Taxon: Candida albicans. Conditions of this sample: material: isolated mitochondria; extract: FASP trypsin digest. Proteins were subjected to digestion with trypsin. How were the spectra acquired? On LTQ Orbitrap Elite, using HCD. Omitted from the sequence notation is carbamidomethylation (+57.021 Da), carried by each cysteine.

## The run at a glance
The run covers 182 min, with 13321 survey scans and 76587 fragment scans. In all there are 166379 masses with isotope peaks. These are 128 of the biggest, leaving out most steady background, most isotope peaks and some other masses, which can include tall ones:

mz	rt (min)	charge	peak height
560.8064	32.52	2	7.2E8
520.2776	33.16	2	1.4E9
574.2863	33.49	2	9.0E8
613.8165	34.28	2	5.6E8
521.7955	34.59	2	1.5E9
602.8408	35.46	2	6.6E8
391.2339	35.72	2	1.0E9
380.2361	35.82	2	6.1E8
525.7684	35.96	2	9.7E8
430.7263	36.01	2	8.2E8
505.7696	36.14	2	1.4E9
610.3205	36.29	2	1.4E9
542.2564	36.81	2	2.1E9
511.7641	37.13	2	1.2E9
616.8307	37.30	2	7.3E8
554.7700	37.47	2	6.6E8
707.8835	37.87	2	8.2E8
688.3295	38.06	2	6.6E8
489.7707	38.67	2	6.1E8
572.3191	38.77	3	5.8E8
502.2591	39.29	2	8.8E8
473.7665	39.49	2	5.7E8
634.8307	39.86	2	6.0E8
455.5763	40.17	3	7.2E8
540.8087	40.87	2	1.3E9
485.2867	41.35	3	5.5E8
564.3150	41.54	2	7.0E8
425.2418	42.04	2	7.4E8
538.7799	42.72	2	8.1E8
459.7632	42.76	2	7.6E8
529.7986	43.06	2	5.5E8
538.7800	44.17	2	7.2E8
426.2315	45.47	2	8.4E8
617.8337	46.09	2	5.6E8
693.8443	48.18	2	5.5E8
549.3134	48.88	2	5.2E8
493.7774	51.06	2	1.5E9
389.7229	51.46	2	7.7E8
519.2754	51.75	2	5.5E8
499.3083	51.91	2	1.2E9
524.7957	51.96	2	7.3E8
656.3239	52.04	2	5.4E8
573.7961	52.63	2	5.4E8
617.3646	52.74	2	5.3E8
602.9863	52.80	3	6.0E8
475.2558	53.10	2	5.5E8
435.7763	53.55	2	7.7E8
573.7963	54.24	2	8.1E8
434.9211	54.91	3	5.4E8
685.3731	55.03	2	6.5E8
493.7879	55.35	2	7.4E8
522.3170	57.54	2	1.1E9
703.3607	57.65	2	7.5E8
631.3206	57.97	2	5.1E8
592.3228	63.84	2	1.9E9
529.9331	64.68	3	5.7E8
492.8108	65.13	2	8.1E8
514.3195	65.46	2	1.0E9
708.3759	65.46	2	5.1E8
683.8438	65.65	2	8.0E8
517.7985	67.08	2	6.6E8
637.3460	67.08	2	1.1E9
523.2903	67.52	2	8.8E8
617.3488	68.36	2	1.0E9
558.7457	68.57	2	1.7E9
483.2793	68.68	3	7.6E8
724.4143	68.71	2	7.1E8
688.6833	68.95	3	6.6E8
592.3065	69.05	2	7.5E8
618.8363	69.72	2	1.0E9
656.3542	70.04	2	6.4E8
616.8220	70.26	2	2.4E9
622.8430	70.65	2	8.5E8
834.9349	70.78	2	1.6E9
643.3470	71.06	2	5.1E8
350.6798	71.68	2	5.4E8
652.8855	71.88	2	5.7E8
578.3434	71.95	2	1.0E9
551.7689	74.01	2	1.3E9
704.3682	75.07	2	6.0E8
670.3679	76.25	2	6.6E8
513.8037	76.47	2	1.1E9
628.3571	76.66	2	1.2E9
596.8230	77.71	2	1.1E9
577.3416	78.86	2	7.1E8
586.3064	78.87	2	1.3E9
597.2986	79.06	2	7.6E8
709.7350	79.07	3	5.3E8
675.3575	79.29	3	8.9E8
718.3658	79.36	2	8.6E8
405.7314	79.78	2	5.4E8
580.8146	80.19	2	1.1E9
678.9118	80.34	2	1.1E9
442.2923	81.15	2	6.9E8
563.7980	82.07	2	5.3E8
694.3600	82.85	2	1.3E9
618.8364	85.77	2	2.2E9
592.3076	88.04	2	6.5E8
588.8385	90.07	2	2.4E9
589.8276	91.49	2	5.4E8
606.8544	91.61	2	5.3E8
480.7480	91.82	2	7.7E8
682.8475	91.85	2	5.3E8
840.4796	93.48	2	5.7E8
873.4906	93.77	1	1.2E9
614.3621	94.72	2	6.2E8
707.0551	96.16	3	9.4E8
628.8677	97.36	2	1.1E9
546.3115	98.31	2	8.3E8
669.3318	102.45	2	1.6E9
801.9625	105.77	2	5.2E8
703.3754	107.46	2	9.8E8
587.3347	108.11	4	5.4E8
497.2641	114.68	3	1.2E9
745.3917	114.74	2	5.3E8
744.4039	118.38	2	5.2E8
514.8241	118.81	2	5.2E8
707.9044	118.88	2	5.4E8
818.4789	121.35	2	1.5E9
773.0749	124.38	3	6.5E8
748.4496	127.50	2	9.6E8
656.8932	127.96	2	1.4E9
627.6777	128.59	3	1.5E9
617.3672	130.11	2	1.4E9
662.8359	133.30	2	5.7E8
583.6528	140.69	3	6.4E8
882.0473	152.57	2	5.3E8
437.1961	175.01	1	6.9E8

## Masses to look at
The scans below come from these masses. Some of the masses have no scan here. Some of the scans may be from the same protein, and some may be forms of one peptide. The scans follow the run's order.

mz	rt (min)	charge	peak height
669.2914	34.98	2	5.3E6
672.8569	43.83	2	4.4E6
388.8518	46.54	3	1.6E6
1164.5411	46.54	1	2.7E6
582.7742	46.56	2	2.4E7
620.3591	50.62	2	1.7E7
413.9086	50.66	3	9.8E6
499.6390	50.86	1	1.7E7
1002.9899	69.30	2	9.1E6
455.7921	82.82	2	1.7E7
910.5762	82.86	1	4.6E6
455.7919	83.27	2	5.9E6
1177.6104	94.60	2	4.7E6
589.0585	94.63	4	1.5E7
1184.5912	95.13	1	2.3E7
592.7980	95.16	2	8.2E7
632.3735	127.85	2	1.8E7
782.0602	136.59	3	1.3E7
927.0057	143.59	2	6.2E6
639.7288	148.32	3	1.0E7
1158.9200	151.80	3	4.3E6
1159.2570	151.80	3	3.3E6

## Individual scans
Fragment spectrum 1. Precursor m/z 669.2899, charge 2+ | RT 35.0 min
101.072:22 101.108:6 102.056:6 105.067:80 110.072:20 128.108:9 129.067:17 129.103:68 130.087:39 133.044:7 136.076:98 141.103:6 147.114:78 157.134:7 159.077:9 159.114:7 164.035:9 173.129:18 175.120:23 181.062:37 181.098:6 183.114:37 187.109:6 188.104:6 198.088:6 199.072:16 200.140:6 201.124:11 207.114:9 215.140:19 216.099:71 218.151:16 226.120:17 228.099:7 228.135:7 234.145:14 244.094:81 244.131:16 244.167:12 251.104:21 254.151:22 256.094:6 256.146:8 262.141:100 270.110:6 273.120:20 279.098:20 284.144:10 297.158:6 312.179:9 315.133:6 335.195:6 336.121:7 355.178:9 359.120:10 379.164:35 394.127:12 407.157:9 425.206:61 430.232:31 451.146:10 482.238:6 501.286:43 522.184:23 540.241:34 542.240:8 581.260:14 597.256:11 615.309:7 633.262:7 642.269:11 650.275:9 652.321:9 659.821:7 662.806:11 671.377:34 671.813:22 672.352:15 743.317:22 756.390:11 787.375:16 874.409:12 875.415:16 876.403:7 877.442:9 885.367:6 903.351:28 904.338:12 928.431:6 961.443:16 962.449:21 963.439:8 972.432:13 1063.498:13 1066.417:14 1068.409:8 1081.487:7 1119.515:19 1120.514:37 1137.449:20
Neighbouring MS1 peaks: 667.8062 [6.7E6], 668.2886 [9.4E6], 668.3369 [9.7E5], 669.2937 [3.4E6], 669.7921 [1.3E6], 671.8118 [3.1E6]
Hits:
#1 VTAYCTCGSYR	high
From: DUF155 domain-containing protein (CAALFM_C301190CA, A0A1D8PJ57)
Fragment assignments: 136.08 -> Y immonium, 183.11 -> b2-H2O, 903.35 -> y7, 175.12 -> y1, 743.32 -> y6, 254.15 -> b3-H2O, 1137.45 -> y9, 173.13 -> a2, 1066.42 -> y8, 244.17 -> a3, 642.27 -> y5, 201.12 -> b2, 133.04 -> C(cam) immonium, 482.24 -> y4

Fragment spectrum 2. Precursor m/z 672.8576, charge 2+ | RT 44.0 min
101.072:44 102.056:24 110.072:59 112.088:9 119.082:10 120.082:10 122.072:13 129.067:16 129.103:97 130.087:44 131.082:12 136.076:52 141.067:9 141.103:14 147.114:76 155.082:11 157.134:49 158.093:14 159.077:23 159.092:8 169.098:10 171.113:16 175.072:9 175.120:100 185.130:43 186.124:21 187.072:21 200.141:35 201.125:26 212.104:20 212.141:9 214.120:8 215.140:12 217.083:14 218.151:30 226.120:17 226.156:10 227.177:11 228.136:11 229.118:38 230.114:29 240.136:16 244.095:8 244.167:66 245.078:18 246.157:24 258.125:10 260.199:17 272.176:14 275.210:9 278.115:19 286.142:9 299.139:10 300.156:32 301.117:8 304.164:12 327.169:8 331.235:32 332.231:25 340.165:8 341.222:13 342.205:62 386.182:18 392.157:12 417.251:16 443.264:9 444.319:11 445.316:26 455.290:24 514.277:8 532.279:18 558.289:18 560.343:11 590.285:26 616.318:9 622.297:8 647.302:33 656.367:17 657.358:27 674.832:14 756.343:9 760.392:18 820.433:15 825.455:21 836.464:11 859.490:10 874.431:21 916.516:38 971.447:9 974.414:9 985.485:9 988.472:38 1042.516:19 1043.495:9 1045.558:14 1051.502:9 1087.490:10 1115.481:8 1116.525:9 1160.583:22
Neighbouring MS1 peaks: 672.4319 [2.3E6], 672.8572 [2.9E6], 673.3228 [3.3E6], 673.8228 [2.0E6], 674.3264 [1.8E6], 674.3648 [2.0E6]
Hits:
#1 LADEGGEIDIGKK	high
From: DUF155 domain-containing protein (CAALFM_C301190CA, A0A1D8PJ57)
Fragment assignments: 129.10 -> y1-H2O, 147.11 -> y1, 157.13 -> a2, 130.09 -> y1-NH3, 185.13 -> b2, 916.52 -> y9, 300.16 -> b3, 445.32 -> y4, 332.23 -> y3, 102.06 -> E immonium, 1160.58 -> y11, 1045.56 -> y10, 560.34 -> y5, 859.49 -> y8, 275.21 -> y2, 616.32 -> y12²⁺, 514.28 -> y10-H2O²⁺

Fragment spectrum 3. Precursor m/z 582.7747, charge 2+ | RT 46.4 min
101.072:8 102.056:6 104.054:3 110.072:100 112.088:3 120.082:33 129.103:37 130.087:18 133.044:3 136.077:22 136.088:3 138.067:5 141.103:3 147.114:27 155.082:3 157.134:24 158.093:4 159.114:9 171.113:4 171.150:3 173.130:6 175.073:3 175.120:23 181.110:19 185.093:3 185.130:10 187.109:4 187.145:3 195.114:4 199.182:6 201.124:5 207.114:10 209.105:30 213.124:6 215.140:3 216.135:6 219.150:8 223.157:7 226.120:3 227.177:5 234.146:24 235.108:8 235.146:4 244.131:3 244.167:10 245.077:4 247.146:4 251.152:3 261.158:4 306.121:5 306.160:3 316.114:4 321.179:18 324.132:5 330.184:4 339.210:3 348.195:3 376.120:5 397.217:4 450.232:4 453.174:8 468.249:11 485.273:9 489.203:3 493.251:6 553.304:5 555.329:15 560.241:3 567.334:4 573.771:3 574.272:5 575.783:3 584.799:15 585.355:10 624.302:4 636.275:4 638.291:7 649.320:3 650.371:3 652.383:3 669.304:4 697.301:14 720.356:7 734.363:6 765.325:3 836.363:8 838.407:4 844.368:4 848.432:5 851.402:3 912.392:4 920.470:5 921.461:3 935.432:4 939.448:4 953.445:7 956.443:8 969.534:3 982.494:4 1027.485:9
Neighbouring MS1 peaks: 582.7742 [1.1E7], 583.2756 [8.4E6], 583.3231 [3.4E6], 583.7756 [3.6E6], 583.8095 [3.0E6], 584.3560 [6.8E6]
Hits:
#1 HADEMLFSSK	high
From: Uncharacterized protein (CAALFM_C203450WA, A0A1D8PGU5)
Fragment assignments: 110.07 -> H immonium, 129.10 -> y1-H2O, 120.08 -> F immonium, 209.11 -> b2, 147.11 -> y1, 234.15 -> y2, 181.11 -> a2, 130.09 -> y1-NH3, 321.18 -> y3, 697.30 -> b6, 468.25 -> y4, 207.11 -> int(FS-CO), 1027.49 -> y9, 453.17 -> b4, 956.44 -> y8, 235.11 -> int(FS), 216.14 -> y2-H2O, 102.06 -> E immonium, 324.13 -> b3, 376.12 -> int(DEM), 306.12 -> b3-H2O, 844.37 -> b7, 316.11 -> int(ADE), 245.08 -> int(DE), 330.18 -> int(LFS-H2O), 669.30 -> a6, 348.20 -> int(LFS), 104.05 -> M immonium, 175.07 -> int(SS), 573.77 -> precursor-H2O²⁺, 489.20 -> int(DEML)

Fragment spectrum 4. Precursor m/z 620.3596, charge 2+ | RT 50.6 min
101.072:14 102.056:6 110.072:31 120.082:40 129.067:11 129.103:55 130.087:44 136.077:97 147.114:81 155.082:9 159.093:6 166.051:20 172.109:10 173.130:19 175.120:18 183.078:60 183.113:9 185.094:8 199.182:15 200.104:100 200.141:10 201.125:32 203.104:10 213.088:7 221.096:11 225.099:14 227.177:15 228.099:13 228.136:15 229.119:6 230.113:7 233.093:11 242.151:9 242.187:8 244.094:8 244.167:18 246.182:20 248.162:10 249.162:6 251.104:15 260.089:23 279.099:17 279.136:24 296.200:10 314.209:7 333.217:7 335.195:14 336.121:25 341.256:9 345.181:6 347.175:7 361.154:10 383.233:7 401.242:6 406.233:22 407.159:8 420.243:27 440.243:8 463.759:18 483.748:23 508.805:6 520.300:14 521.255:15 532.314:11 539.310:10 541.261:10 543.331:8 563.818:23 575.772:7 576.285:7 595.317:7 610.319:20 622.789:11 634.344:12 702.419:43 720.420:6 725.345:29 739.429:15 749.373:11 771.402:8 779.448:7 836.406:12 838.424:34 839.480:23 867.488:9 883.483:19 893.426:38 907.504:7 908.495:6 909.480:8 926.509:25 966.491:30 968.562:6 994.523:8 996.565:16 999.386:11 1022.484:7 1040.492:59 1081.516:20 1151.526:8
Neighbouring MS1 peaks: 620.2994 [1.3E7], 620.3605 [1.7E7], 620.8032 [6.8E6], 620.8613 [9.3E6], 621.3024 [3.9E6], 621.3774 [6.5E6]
Hits:
#1 LSISHGLAQSVK	high
From: DUF155 domain-containing protein (CAALFM_C301190CA, A0A1D8PJ57)
Fragment assignments: 147.11 -> y1, 129.10 -> y1-H2O, 130.09 -> y1-NH3, 702.42 -> y7, 201.13 -> b2, 110.07 -> H immonium, 420.24 -> y8²⁺, 926.51 -> y9, 563.82 -> y11²⁺, 839.48 -> y8, 246.18 -> y2, 173.13 -> a2, 463.76 -> y9²⁺, 101.07 -> Q immonium, 520.30 -> y10²⁺, 532.31 -> y5, 296.20 -> b3-H2O, 183.11 -> b2-H2O, 242.15 -> int(GLA), 909.48 -> y9-NH3, 383.23 -> b4-H2O, 907.50 -> b9, 333.22 -> y3, 779.45 -> b8, 314.21 -> b3, 908.50 -> y9-H2O, 401.24 -> b4
Probably co-isolated: SGDIQSIVHAGR, charge 2, m/z 620.33; its peaks: 175.12 -> y1, 260.09 -> b3, 539.31 -> y5, 739.43 -> y7, 867.49 -> y8

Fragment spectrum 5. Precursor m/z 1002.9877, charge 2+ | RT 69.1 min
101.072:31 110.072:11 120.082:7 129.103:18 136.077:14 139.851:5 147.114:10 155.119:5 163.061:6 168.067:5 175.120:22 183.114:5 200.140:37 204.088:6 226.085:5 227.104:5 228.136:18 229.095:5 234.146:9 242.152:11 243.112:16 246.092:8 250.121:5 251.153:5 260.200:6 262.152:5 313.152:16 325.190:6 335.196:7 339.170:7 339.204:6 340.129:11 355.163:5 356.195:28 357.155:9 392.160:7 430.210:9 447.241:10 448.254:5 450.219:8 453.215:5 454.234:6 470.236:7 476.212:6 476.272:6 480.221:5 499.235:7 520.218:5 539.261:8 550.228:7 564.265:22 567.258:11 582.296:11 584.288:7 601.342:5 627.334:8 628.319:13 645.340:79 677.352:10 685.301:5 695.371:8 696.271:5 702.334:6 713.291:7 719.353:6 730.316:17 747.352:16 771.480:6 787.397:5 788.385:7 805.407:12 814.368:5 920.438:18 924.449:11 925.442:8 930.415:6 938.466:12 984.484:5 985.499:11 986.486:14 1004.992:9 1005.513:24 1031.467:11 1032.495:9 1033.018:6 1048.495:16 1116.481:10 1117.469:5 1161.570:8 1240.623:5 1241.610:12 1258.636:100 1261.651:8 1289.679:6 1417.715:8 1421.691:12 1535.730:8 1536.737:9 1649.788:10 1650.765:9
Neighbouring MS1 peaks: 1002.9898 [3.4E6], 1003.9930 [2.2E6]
Hits:
#1 NLQNNYPIQDQINDTSK	high
From: Uncharacterized protein (CAALFM_C203450WA, A0A1D8PGU5)
Fragment assignments: 1258.64 -> y11, 200.14 -> a2, 101.07 -> Q immonium, 356.20 -> b3, 564.27 -> y5, 920.44 -> y8, 228.14 -> b2, 129.10 -> y1-H2O, 730.32 -> b6-NH3, 747.35 -> b6, 1048.50 -> y9, 243.11 -> int(QN), 136.08 -> Y immonium, 1421.69 -> y12, 805.41 -> y7, 1241.61 -> y11-NH3, 242.15 -> int(LQ), 567.26 -> b5-NH3, 1031.47 -> y9-NH3, 677.35 -> y6, 147.11 -> y1, 1649.79 -> y14, 357.16 -> int(QNN), 234.15 -> y2, 1536.74 -> y13 M+1, 450.22 -> y4, 1535.73 -> y13, 695.37 -> int(PIQDQI), 1161.57 -> y10, 584.29 -> b5, 335.20 -> y3, 470.24 -> b4, 788.39 -> y7-NH3, 392.16 -> int(NNY), 339.17 -> b3-NH3, 454.23 -> int(PIQD), 719.35 -> a6, 339.20 -> int(PIQ), 520.22 -> int(QNNY), 453.22 -> b4-NH3, 229.10 -> int(NN), 1240.62 -> y11-H2O, 787.40 -> y7-H2O

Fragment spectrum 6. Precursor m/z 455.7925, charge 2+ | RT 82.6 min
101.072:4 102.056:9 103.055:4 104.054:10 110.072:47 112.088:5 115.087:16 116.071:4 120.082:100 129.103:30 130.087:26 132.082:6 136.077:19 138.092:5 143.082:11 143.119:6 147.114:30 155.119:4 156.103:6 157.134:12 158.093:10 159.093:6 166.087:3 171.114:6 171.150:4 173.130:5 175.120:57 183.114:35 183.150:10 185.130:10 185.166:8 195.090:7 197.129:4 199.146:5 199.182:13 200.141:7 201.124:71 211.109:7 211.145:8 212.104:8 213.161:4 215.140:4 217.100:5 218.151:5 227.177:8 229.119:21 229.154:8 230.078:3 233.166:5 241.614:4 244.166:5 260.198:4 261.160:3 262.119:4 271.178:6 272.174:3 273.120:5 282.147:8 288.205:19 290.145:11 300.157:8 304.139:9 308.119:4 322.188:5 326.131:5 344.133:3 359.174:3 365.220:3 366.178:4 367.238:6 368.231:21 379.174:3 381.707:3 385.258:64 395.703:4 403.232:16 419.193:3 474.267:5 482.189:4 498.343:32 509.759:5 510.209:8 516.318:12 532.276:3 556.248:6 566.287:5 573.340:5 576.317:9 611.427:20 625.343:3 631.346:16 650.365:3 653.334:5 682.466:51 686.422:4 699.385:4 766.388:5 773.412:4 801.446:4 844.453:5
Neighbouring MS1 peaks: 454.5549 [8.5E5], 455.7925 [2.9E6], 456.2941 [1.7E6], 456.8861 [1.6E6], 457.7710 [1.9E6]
Hits:
#1 EVALIPLR	high
From: Uncharacterized protein (CAALFM_C203450WA, A0A1D8PGU5)
Fragment assignments: 201.12 -> a2, 385.26 -> y3, 175.12 -> y1, 682.47 -> y6, 498.34 -> y4, 229.12 -> b2, 368.23 -> y3-NH3, 611.43 -> y5, 288.21 -> y2, 158.09 -> y1-NH3, 102.06 -> a1, 300.16 -> b3, 282.15 -> b3-H2O, 211.11 -> b2-H2O, 271.18 -> y2-NH3, 112.09 -> R-NH3 immonium

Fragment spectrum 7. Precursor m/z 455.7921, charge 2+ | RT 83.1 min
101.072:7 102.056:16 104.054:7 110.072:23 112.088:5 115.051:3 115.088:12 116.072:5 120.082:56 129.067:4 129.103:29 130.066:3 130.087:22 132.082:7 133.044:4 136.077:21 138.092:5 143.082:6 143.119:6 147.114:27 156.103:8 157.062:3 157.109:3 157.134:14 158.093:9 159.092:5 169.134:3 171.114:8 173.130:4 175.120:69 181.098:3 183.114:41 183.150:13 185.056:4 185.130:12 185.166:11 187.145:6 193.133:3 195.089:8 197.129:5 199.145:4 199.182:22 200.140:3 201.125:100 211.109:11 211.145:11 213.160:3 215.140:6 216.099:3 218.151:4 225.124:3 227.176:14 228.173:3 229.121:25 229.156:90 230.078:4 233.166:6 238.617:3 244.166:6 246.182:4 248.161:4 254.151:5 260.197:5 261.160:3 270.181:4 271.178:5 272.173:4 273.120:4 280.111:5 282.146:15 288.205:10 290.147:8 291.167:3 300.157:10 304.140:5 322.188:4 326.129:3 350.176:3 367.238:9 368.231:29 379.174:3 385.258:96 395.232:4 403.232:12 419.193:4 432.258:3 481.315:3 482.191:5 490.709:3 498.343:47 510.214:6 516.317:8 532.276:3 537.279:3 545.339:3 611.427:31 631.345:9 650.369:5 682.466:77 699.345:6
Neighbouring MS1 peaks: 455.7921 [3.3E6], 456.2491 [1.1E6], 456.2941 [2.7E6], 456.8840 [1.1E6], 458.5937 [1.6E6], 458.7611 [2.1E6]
Same precursor as scan 6. Shared peaks include that scan's b2, b3, y1, y2, y3, y4, y5 and y6.
Hits:
#1 EVALIPLR	high
From: Uncharacterized protein (CAALFM_C203450WA, A0A1D8PGU5)
Fragment assignments: 201.13 -> a2, 385.26 -> y3, 682.47 -> y6, 175.12 -> y1, 498.34 -> y4, 611.43 -> y5, 368.23 -> y3-NH3, 229.12 -> b2, 199.18 -> int(LI-CO), 102.06 -> a1, 282.15 -> b3-H2O, 157.13 -> int(AL-CO), 227.18 -> int(LI), 183.15 -> int(IP-CO), 185.13 -> int(AL), 211.15 -> int(IP), 211.11 -> b2-H2O, 300.16 -> b3, 288.21 -> y2, 158.09 -> y1-NH3, 171.11 -> int(VA), 143.12 -> int(VA-CO), 271.18 -> y2-NH3, 112.09 -> R-NH3 immonium, 395.23 -> b4-H2O, 481.32 -> y4-NH3, 157.11 -> y1-H2O

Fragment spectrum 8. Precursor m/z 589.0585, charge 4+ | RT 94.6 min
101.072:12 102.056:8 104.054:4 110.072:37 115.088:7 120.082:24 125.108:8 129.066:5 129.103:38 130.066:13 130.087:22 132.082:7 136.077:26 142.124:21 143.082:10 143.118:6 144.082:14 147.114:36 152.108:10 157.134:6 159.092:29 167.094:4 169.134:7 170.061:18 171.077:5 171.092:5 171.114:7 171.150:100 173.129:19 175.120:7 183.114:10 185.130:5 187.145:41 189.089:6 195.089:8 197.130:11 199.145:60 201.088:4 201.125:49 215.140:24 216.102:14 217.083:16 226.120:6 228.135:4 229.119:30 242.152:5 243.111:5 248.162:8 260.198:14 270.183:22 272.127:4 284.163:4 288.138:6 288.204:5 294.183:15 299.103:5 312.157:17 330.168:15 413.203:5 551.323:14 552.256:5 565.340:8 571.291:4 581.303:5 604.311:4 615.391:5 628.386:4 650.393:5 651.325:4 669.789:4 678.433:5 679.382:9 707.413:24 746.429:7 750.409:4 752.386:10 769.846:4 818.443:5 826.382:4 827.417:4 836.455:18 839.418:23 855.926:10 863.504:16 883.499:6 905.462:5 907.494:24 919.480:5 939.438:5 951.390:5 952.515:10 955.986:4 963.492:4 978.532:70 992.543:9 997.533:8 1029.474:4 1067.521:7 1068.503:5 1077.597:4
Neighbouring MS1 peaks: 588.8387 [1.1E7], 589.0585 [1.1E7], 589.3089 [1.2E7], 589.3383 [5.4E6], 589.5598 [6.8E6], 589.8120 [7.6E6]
Hits:
#1 LTDLTVGHENYINHMNQILK	high
From: Uncharacterized protein (CAALFM_C203450WA, A0A1D8PGU5)
Fragment assignments: 187.15 -> y3²⁺, 129.10 -> y1-H2O, 110.07 -> H immonium, 147.11 -> y1, 136.08 -> Y immonium, 215.14 -> b2, 130.09 -> y1-NH3, 312.16 -> b3-H2O, 330.17 -> b3, 260.20 -> y2, 101.07 -> Q immonium, 197.13 -> b2-H2O, 855.93 -> y14²⁺, 102.06 -> E immonium, 997.53 -> y8, 746.43 -> y6, 905.46 -> y15²⁺, 615.39 -> y5, 955.99 -> y16²⁺, 104.05 -> M immonium, 827.42 -> y13²⁺
Probably co-isolated: VVAAEGVGSLFK, charge 2, m/z 588.84; its peaks: 199.15 -> b2, 270.18 -> b3, 294.18 -> y2, 551.32 -> y5, 650.39 -> y6, 707.41 -> y7, 836.46 -> y8, 883.50 -> b10, 907.49 -> y9, 978.53 -> y10, 1077.60 -> y11

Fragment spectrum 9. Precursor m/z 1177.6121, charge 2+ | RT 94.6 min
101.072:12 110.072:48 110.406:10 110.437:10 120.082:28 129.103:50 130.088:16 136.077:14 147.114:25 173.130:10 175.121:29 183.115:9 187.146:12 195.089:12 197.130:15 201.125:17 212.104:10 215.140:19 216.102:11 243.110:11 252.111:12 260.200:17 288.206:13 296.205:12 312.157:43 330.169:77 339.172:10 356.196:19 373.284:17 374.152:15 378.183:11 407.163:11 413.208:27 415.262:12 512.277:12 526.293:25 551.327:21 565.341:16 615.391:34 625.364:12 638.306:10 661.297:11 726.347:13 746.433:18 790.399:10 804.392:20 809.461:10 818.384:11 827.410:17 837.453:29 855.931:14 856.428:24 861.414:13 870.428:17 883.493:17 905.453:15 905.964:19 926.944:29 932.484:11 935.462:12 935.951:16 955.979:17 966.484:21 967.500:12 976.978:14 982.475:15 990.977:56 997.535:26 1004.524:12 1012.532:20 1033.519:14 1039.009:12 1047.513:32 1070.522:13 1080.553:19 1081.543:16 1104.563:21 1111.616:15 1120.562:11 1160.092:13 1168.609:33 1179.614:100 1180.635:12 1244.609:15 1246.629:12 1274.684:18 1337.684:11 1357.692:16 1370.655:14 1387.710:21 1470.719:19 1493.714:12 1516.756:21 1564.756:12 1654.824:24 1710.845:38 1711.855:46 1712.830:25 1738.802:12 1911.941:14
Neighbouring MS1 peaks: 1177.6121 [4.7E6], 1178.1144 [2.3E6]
Hits:
#1 LTDLTVGHENYINHMNQILK isolated at M+1	high
From: Uncharacterized protein (CAALFM_C203450WA, A0A1D8PGU5)
Fragment assignments: 330.17 -> b3, 990.98 -> b17²⁺, 129.10 -> y1-H2O, 110.07 -> H immonium, 1711.86 -> y14 M+1, 312.16 -> b3-H2O, 1710.85 -> y14, 615.39 -> y5, 1168.61 -> precursor-NH3²⁺, 1047.51 -> b18²⁺, 926.94 -> b16²⁺, 837.45 -> b8, 997.54 -> y8, 526.29 -> b5-H2O, 147.11 -> y1, 856.43 -> y14²⁺ M+1, 966.48 -> b9, 1387.71 -> y11, 1516.76 -> y12, 804.39 -> b14²⁺, 1012.53 -> y17²⁺, 215.14 -> b2, 1080.55 -> b10, 1470.72 -> b13, 356.20 -> int(NQI), 746.43 -> y6, 260.20 -> y2, 201.13 -> int(TV), 827.41 -> y13²⁺, 373.28 -> y3, 883.49 -> y7, 955.98 -> y16²⁺, 130.09 -> y1-NH3, 197.13 -> b2-H2O, 905.45 -> y15²⁺, 982.48 -> b17-NH3²⁺, 374.15 -> int(MNQ), 136.08 -> Y immonium, 855.93 -> y14²⁺, 861.41 -> b15-NH3²⁺, 187.15 -> a2, 1039.01 -> b18-NH3²⁺, 252.11 -> int(NH), 101.07 -> Q immonium, 1738.80 -> b15, 625.36 -> b6-H2O, 195.09 -> int(GH), 1120.56 -> y19²⁺, 243.11 -> int(NQ), 173.13 -> int(TV-CO), 809.46 -> a8, 183.12 -> int(TV-H2O)

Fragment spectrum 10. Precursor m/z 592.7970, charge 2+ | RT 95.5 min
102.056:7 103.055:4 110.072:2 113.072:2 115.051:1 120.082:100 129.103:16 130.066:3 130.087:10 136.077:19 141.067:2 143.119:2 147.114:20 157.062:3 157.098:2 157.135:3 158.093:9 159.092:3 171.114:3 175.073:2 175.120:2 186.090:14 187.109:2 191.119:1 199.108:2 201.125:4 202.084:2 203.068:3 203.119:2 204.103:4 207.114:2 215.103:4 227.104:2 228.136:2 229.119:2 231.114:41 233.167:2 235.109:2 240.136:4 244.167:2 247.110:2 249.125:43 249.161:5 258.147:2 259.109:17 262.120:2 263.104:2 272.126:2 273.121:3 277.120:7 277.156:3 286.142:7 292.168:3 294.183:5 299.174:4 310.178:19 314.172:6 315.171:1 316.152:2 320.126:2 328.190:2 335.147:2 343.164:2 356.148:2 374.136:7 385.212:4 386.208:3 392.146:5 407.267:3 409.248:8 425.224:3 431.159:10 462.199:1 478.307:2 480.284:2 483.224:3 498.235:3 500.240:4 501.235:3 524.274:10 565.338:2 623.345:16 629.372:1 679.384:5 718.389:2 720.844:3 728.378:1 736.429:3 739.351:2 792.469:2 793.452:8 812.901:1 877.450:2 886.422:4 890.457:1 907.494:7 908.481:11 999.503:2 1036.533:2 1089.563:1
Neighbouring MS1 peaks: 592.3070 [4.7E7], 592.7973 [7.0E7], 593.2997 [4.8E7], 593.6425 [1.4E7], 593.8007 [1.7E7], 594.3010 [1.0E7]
Hits:
#1 NAIFNAEFMK	fairly high
From: Uncharacterized protein (CAALFM_C203450WA, A0A1D8PGU5)
Fragment assignments: 120.08 -> F immonium, 147.11 -> y1, 129.10 -> y1-H2O, 186.09 -> b2, 130.09 -> y1-NH3, 158.09 -> a2, 102.06 -> E immonium, 299.17 -> b3, 886.42 -> y7, 425.22 -> y3, 999.50 -> y8, 739.35 -> y6, 462.20 -> int(FNAE)

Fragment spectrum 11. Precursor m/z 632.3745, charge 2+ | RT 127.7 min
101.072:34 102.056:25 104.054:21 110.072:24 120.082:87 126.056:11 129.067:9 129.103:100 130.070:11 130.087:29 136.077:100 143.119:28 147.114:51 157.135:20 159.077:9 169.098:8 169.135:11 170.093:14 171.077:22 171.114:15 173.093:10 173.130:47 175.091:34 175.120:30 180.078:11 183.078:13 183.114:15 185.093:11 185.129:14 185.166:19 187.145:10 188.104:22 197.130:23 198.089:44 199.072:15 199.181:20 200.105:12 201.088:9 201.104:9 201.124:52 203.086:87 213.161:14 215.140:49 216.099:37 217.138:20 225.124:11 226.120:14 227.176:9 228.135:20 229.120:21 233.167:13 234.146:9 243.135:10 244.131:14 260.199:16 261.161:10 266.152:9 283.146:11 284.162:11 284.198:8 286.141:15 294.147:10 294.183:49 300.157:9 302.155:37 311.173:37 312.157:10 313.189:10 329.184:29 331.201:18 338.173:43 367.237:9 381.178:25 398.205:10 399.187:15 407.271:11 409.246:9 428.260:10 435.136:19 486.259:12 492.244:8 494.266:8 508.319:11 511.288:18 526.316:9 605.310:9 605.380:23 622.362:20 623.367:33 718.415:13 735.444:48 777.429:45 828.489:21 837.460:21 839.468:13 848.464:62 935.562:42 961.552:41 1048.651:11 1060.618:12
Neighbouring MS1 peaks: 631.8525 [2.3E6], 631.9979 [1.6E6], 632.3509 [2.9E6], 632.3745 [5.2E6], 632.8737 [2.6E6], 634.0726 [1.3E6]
Hits:
#1 QSISIINTIFK	high
From: Uncharacterized protein (CAALFM_C203450WA, A0A1D8PGU5)
Fragment assignments: 129.10 -> y1-H2O, 120.08 -> F immonium, 147.11 -> y1, 294.18 -> y2, 735.44 -> y6, 198.09 -> b2-H2O, 935.56 -> y8, 311.17 -> b3-H2O, 216.10 -> b2, 101.07 -> a1, 623.37 -> precursor-H2O²⁺, 130.09 -> y1-NH3, 329.18 -> b3, 188.10 -> a2, 622.36 -> y5, 511.29 -> b5-H2O, 399.19 -> b4-NH3, 199.07 -> b2-NH3, 839.47 -> b8-H2O, 718.42 -> y6-NH3, 508.32 -> y4, 407.27 -> y3, 1048.65 -> y9, 398.21 -> b4-H2O, 312.16 -> b3-NH3
Probably co-isolated: MAVLAGDFLLGR, charge 2, m/z 631.85; its peaks: 175.12 -> y1, 203.09 -> b2, 302.16 -> b3, 605.38 -> y5, 777.43 -> y7, 848.46 -> y8, 961.55 -> y9, 1060.62 -> y10

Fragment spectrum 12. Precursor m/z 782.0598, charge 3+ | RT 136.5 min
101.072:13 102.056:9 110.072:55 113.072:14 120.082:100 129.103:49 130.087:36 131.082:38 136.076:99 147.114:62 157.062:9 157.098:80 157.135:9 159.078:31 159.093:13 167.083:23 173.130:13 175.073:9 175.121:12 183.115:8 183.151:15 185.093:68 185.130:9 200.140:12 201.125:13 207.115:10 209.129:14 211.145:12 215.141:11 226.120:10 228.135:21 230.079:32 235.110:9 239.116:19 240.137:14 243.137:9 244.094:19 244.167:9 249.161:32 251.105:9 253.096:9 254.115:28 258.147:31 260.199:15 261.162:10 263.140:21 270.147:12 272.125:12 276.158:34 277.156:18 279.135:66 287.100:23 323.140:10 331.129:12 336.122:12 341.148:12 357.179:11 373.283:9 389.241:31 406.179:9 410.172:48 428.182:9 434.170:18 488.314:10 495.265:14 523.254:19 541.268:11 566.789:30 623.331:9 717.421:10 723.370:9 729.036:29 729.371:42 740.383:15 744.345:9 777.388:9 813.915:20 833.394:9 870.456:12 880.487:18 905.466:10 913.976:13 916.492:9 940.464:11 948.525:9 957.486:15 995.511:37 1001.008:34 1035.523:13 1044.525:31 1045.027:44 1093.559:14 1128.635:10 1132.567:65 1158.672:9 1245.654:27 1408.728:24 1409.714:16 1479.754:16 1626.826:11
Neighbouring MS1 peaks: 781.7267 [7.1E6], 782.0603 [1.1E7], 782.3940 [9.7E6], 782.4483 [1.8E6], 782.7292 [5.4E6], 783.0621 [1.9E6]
Hits:
#1 ASPSSSSLFAYIHDYNTLLEK isolated at M+1	high
From: Uncharacterized protein (CAALFM_C203450WA, A0A1D8PGU5)
Fragment assignments: 120.08 -> F immonium, 136.08 -> Y immonium, 157.10 -> int(SP-CO), 185.09 -> int(SP), 1132.57 -> y9, 147.11 -> y1, 110.07 -> H immonium, 129.10 -> y1-H2O, 1045.03 -> y18²⁺ M+1, 729.37 -> y19³⁺ M+1, 131.08 -> a2, 995.51 -> y8, 130.09 -> y1-NH3, 1001.01 -> y17²⁺, 276.16 -> y2, 249.16 -> int(YI-CO), 258.15 -> y2-H2O, 389.24 -> y3, 159.08 -> b2, 1044.53 -> y18²⁺, 566.79 -> y9²⁺, 729.04 -> y19³⁺, 254.12 -> int(SPS-H2O), 1245.65 -> y10, 1408.73 -> y11, 167.08 -> int(SP-H2O), 228.14 -> a3, 813.92 -> y13²⁺, 880.49 -> y7, 277.16 -> int(YI), 1479.75 -> y12, 957.49 -> y16²⁺, 740.38 -> y12²⁺, 495.27 -> int(LFAY), 173.13 -> int(SL-CO), 201.13 -> int(SL), 1035.52 -> y18-H2O²⁺, 913.98 -> y15²⁺, 272.13 -> int(SPS), 870.46 -> y14²⁺, 1626.83 -> y13, 215.14 -> int(TL), 261.16 -> int(LF), 207.12 -> int(AY-CO), 905.47 -> y15-NH3²⁺, 717.42 -> y6, 243.14 -> int(LE), 157.06 -> int(SS-H2O), 102.06 -> E immonium, 175.07 -> int(SS), 235.11 -> int(AY), 253.10 -> int(HD), 623.33 -> y10²⁺, 183.12 -> int(SL-H2O)

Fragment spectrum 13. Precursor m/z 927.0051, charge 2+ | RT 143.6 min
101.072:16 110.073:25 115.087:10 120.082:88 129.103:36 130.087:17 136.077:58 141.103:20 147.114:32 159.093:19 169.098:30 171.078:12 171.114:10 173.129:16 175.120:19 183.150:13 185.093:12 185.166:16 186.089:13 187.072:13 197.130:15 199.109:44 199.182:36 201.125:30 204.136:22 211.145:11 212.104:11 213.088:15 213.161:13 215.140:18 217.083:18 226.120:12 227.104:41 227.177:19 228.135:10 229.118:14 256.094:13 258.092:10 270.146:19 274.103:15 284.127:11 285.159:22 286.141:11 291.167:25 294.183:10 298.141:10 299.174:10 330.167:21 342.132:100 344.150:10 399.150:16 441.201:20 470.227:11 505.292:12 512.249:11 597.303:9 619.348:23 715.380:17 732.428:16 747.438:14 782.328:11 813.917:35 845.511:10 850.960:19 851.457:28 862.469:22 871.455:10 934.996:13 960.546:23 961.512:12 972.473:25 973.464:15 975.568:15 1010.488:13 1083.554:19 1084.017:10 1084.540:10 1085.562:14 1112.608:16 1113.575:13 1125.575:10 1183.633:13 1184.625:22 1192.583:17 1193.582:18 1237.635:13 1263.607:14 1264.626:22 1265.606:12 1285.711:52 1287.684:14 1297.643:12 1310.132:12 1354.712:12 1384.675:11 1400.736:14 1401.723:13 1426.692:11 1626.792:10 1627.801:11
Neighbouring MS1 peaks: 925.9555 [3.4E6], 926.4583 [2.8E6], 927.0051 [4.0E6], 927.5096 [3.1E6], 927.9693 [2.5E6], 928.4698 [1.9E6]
Hits:
#1 LLPEDPDLDIINTLSGK	high
From: DUF155 domain-containing protein (CAALFM_C301190CA, A0A1D8PJ57)
Fragment assignments: 1285.71 -> y12, 129.10 -> y1-H2O, 199.18 -> a2, 813.92 -> y15²⁺, 147.11 -> y1, 291.17 -> y3, 619.35 -> y6, 960.55 -> y9, 204.14 -> y2, 227.18 -> b2, 130.09 -> y1-NH3, 732.43 -> y7, 1400.74 -> y13, 505.29 -> y5, 845.51 -> y8

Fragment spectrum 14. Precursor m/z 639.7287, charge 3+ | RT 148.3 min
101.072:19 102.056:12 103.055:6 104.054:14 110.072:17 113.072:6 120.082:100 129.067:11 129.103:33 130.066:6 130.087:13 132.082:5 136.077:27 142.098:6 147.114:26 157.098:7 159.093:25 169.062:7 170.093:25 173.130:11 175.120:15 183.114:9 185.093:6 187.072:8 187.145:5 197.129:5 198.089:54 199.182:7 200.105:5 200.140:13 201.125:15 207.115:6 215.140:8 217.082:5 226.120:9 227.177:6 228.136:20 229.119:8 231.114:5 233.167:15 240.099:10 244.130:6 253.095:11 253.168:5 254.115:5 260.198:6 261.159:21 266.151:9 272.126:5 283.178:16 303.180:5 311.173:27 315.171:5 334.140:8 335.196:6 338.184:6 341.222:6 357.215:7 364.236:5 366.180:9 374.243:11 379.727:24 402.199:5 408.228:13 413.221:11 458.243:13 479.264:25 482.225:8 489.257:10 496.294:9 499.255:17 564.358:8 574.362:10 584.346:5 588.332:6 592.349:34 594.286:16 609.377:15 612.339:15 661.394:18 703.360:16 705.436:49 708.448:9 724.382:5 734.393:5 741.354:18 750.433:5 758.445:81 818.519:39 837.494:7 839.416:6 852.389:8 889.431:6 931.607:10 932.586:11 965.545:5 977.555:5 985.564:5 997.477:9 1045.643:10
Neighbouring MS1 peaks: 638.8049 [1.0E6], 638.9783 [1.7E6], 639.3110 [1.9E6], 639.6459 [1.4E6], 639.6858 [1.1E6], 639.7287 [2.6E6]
Hits:
#1 LLHDILILNLPSSLNIK isolated at M+1	high
From: Uncharacterized protein (CAALFM_C203450WA, A0A1D8PGU5)
Fragment assignments: 758.45 -> y7, 705.44 -> b6, 818.52 -> b7, 592.35 -> b5, 129.10 -> y1-H2O, 147.11 -> y1, 479.26 -> b4, 379.73 -> y7²⁺, 661.39 -> y6, 110.07 -> H immonium, 499.26 -> int(PSSLN), 612.34 -> int(PSSLNI), 130.09 -> y1-NH3, 374.24 -> y3, 931.61 -> b8, 1045.64 -> b9, 574.36 -> y5, 366.18 -> int(LHD), 564.36 -> a5, 199.18 -> a2, 357.22 -> y3-NH3, 260.20 -> y2, 341.22 -> int(ILN), 227.18 -> b2, 364.24 -> b3, 402.20 -> int(SSLN), 315.17 -> int(SLN), 254.12 -> int(PSS-H2O), 272.13 -> int(PSS), 985.56 -> y9

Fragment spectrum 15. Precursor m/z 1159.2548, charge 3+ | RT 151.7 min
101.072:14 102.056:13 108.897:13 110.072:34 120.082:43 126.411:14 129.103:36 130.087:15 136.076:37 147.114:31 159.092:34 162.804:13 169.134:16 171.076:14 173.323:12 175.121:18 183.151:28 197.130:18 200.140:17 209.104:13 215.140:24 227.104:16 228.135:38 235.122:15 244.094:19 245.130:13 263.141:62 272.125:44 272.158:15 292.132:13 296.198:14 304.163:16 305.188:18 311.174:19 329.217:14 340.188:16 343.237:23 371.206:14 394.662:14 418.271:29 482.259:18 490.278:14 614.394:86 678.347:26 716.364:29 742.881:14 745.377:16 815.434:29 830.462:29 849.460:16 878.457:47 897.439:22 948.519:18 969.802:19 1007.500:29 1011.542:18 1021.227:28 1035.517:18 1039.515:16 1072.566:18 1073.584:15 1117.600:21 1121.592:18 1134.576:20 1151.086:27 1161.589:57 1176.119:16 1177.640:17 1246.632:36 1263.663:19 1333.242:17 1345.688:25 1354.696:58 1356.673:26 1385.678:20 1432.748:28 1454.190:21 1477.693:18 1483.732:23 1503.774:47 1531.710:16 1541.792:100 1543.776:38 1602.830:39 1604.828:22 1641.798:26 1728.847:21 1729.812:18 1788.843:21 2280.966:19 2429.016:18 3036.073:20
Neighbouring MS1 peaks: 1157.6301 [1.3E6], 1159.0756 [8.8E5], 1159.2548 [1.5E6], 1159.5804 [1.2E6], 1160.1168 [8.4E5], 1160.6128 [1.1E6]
Hits:
#1 ININLHGSVLDSPELMWAEPHLEPIYQAMR isolated at M+2	fairly high
From: DUF155 domain-containing protein (CAALFM_C301190CA, A0A1D8PJ57)
Fragment assignments: 1354.70 -> y11, 878.46 -> y7, 1602.83 -> b15, 228.14 -> b2, 136.08 -> Y immonium, 1246.63 -> b12-NH3, 110.07 -> H immonium, 159.09 -> W immonium, 1007.50 -> y8, 1641.80 -> b29-NH3²⁺, 1356.67 -> y23²⁺, 1483.73 -> y12, 1263.66 -> b12, 175.12 -> y1, 948.52 -> b9, 200.14 -> a2, 849.46 -> b8, 745.38 -> b14²⁺, 340.19 -> int(PEL), 101.07 -> Q immonium, 102.06 -> E immonium

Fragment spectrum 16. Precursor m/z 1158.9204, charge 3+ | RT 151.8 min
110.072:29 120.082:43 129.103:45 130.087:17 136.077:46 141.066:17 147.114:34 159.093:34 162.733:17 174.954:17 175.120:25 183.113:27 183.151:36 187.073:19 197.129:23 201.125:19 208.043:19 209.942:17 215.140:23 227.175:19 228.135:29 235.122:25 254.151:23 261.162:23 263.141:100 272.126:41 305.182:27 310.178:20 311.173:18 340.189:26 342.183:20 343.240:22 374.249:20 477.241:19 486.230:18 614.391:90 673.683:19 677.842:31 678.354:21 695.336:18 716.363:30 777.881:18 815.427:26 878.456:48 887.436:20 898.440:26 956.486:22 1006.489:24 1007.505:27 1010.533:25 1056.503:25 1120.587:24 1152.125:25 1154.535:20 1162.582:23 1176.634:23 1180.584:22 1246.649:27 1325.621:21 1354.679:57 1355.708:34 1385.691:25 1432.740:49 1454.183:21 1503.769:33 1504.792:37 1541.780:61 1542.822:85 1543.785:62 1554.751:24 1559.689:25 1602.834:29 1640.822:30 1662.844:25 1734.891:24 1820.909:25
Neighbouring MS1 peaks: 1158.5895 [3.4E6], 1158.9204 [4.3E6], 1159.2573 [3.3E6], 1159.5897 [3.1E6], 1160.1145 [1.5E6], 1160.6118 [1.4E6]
Hits:
#1 ININLHGSVLDSPELMWAEPHLEPIYQAMR isolated at M+1	fairly high
From: DUF155 domain-containing protein (CAALFM_C301190CA, A0A1D8PJ57)
Fragment assignments: 1354.68 -> y11, 878.46 -> y7, 136.08 -> Y immonium, 159.09 -> W immonium, 677.84 -> y11²⁺, 1602.83 -> b15, 228.14 -> b2, 110.07 -> H immonium, 1007.51 -> y8, 1246.65 -> b12-NH3, 175.12 -> y1, 1120.59 -> y9, 1554.75 -> y13, 1176.63 -> b11, 477.24 -> int(EPHL), 777.88 -> y13²⁺

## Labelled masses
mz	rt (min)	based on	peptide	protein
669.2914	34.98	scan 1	VTAYCTCGSYR	DUF155 domain-containing protein (A0A1D8PJ57)
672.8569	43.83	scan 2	LADEGGEIDIGKK	DUF155 domain-containing protein (A0A1D8PJ57)
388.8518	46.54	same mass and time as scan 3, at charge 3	HADEMLFSSK	Uncharacterized protein (A0A1D8PGU5)
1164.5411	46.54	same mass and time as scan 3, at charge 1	HADEMLFSSK	Uncharacterized protein (A0A1D8PGU5)
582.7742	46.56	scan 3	HADEMLFSSK	Uncharacterized protein (A0A1D8PGU5)
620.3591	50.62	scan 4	LSISHGLAQSVK	DUF155 domain-containing protein (A0A1D8PJ57)
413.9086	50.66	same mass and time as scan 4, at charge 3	LSISHGLAQSVK	DUF155 domain-containing protein (A0A1D8PJ57)
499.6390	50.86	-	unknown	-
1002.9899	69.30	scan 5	NLQNNYPIQDQINDTSK	Uncharacterized protein (A0A1D8PGU5)
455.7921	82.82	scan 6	EVALIPLR	Uncharacterized protein (A0A1D8PGU5)
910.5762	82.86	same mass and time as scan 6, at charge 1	EVALIPLR	Uncharacterized protein (A0A1D8PGU5)
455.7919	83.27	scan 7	EVALIPLR	Uncharacterized protein (A0A1D8PGU5)
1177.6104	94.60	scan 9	LTDLTVGHENYINHMNQILK isolated at M+1	Uncharacterized protein (A0A1D8PGU5)
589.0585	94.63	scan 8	LTDLTVGHENYINHMNQILK	Uncharacterized protein (A0A1D8PGU5)
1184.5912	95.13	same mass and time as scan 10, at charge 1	NAIFNAEFMK	Uncharacterized protein (A0A1D8PGU5)
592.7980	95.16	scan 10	NAIFNAEFMK	Uncharacterized protein (A0A1D8PGU5)
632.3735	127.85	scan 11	QSISIINTIFK	Uncharacterized protein (A0A1D8PGU5)
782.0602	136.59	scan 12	ASPSSSSLFAYIHDYNTLLEK isolated at M+1	Uncharacterized protein (A0A1D8PGU5)
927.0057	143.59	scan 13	LLPEDPDLDIINTLSGK	DUF155 domain-containing protein (A0A1D8PJ57)
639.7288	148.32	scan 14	LLHDILILNLPSSLNIK isolated at M+1	Uncharacterized protein (A0A1D8PGU5)
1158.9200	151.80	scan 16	ININLHGSVLDSPELMWAEPHLEPIYQAMR isolated at M+1	DUF155 domain-containing protein (A0A1D8PJ57)
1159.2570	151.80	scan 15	ININLHGSVLDSPELMWAEPHLEPIYQAMR isolated at M+2	DUF155 domain-containing protein (A0A1D8PJ57)

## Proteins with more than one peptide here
- Scans 1, 2, 4, 13, 15 and 16: 5 peptides of DUF155 domain-containing protein (CAALFM_C301190CA, A0A1D8PJ57). These scans cover residues 98-114, 164-174, 236-248, 323-334 and 381-410 of its 474 residues.
- Scans 3, 5, 6, 7, 8, 9, 10, 11, 12 and 14: 8 peptides of Uncharacterized protein (CAALFM_C203450WA, A0A1D8PGU5). These scans cover residues 48-68, 91-107, 111-121, 132-148, 165-182, 186-205 and 291-300 of its 419 residues.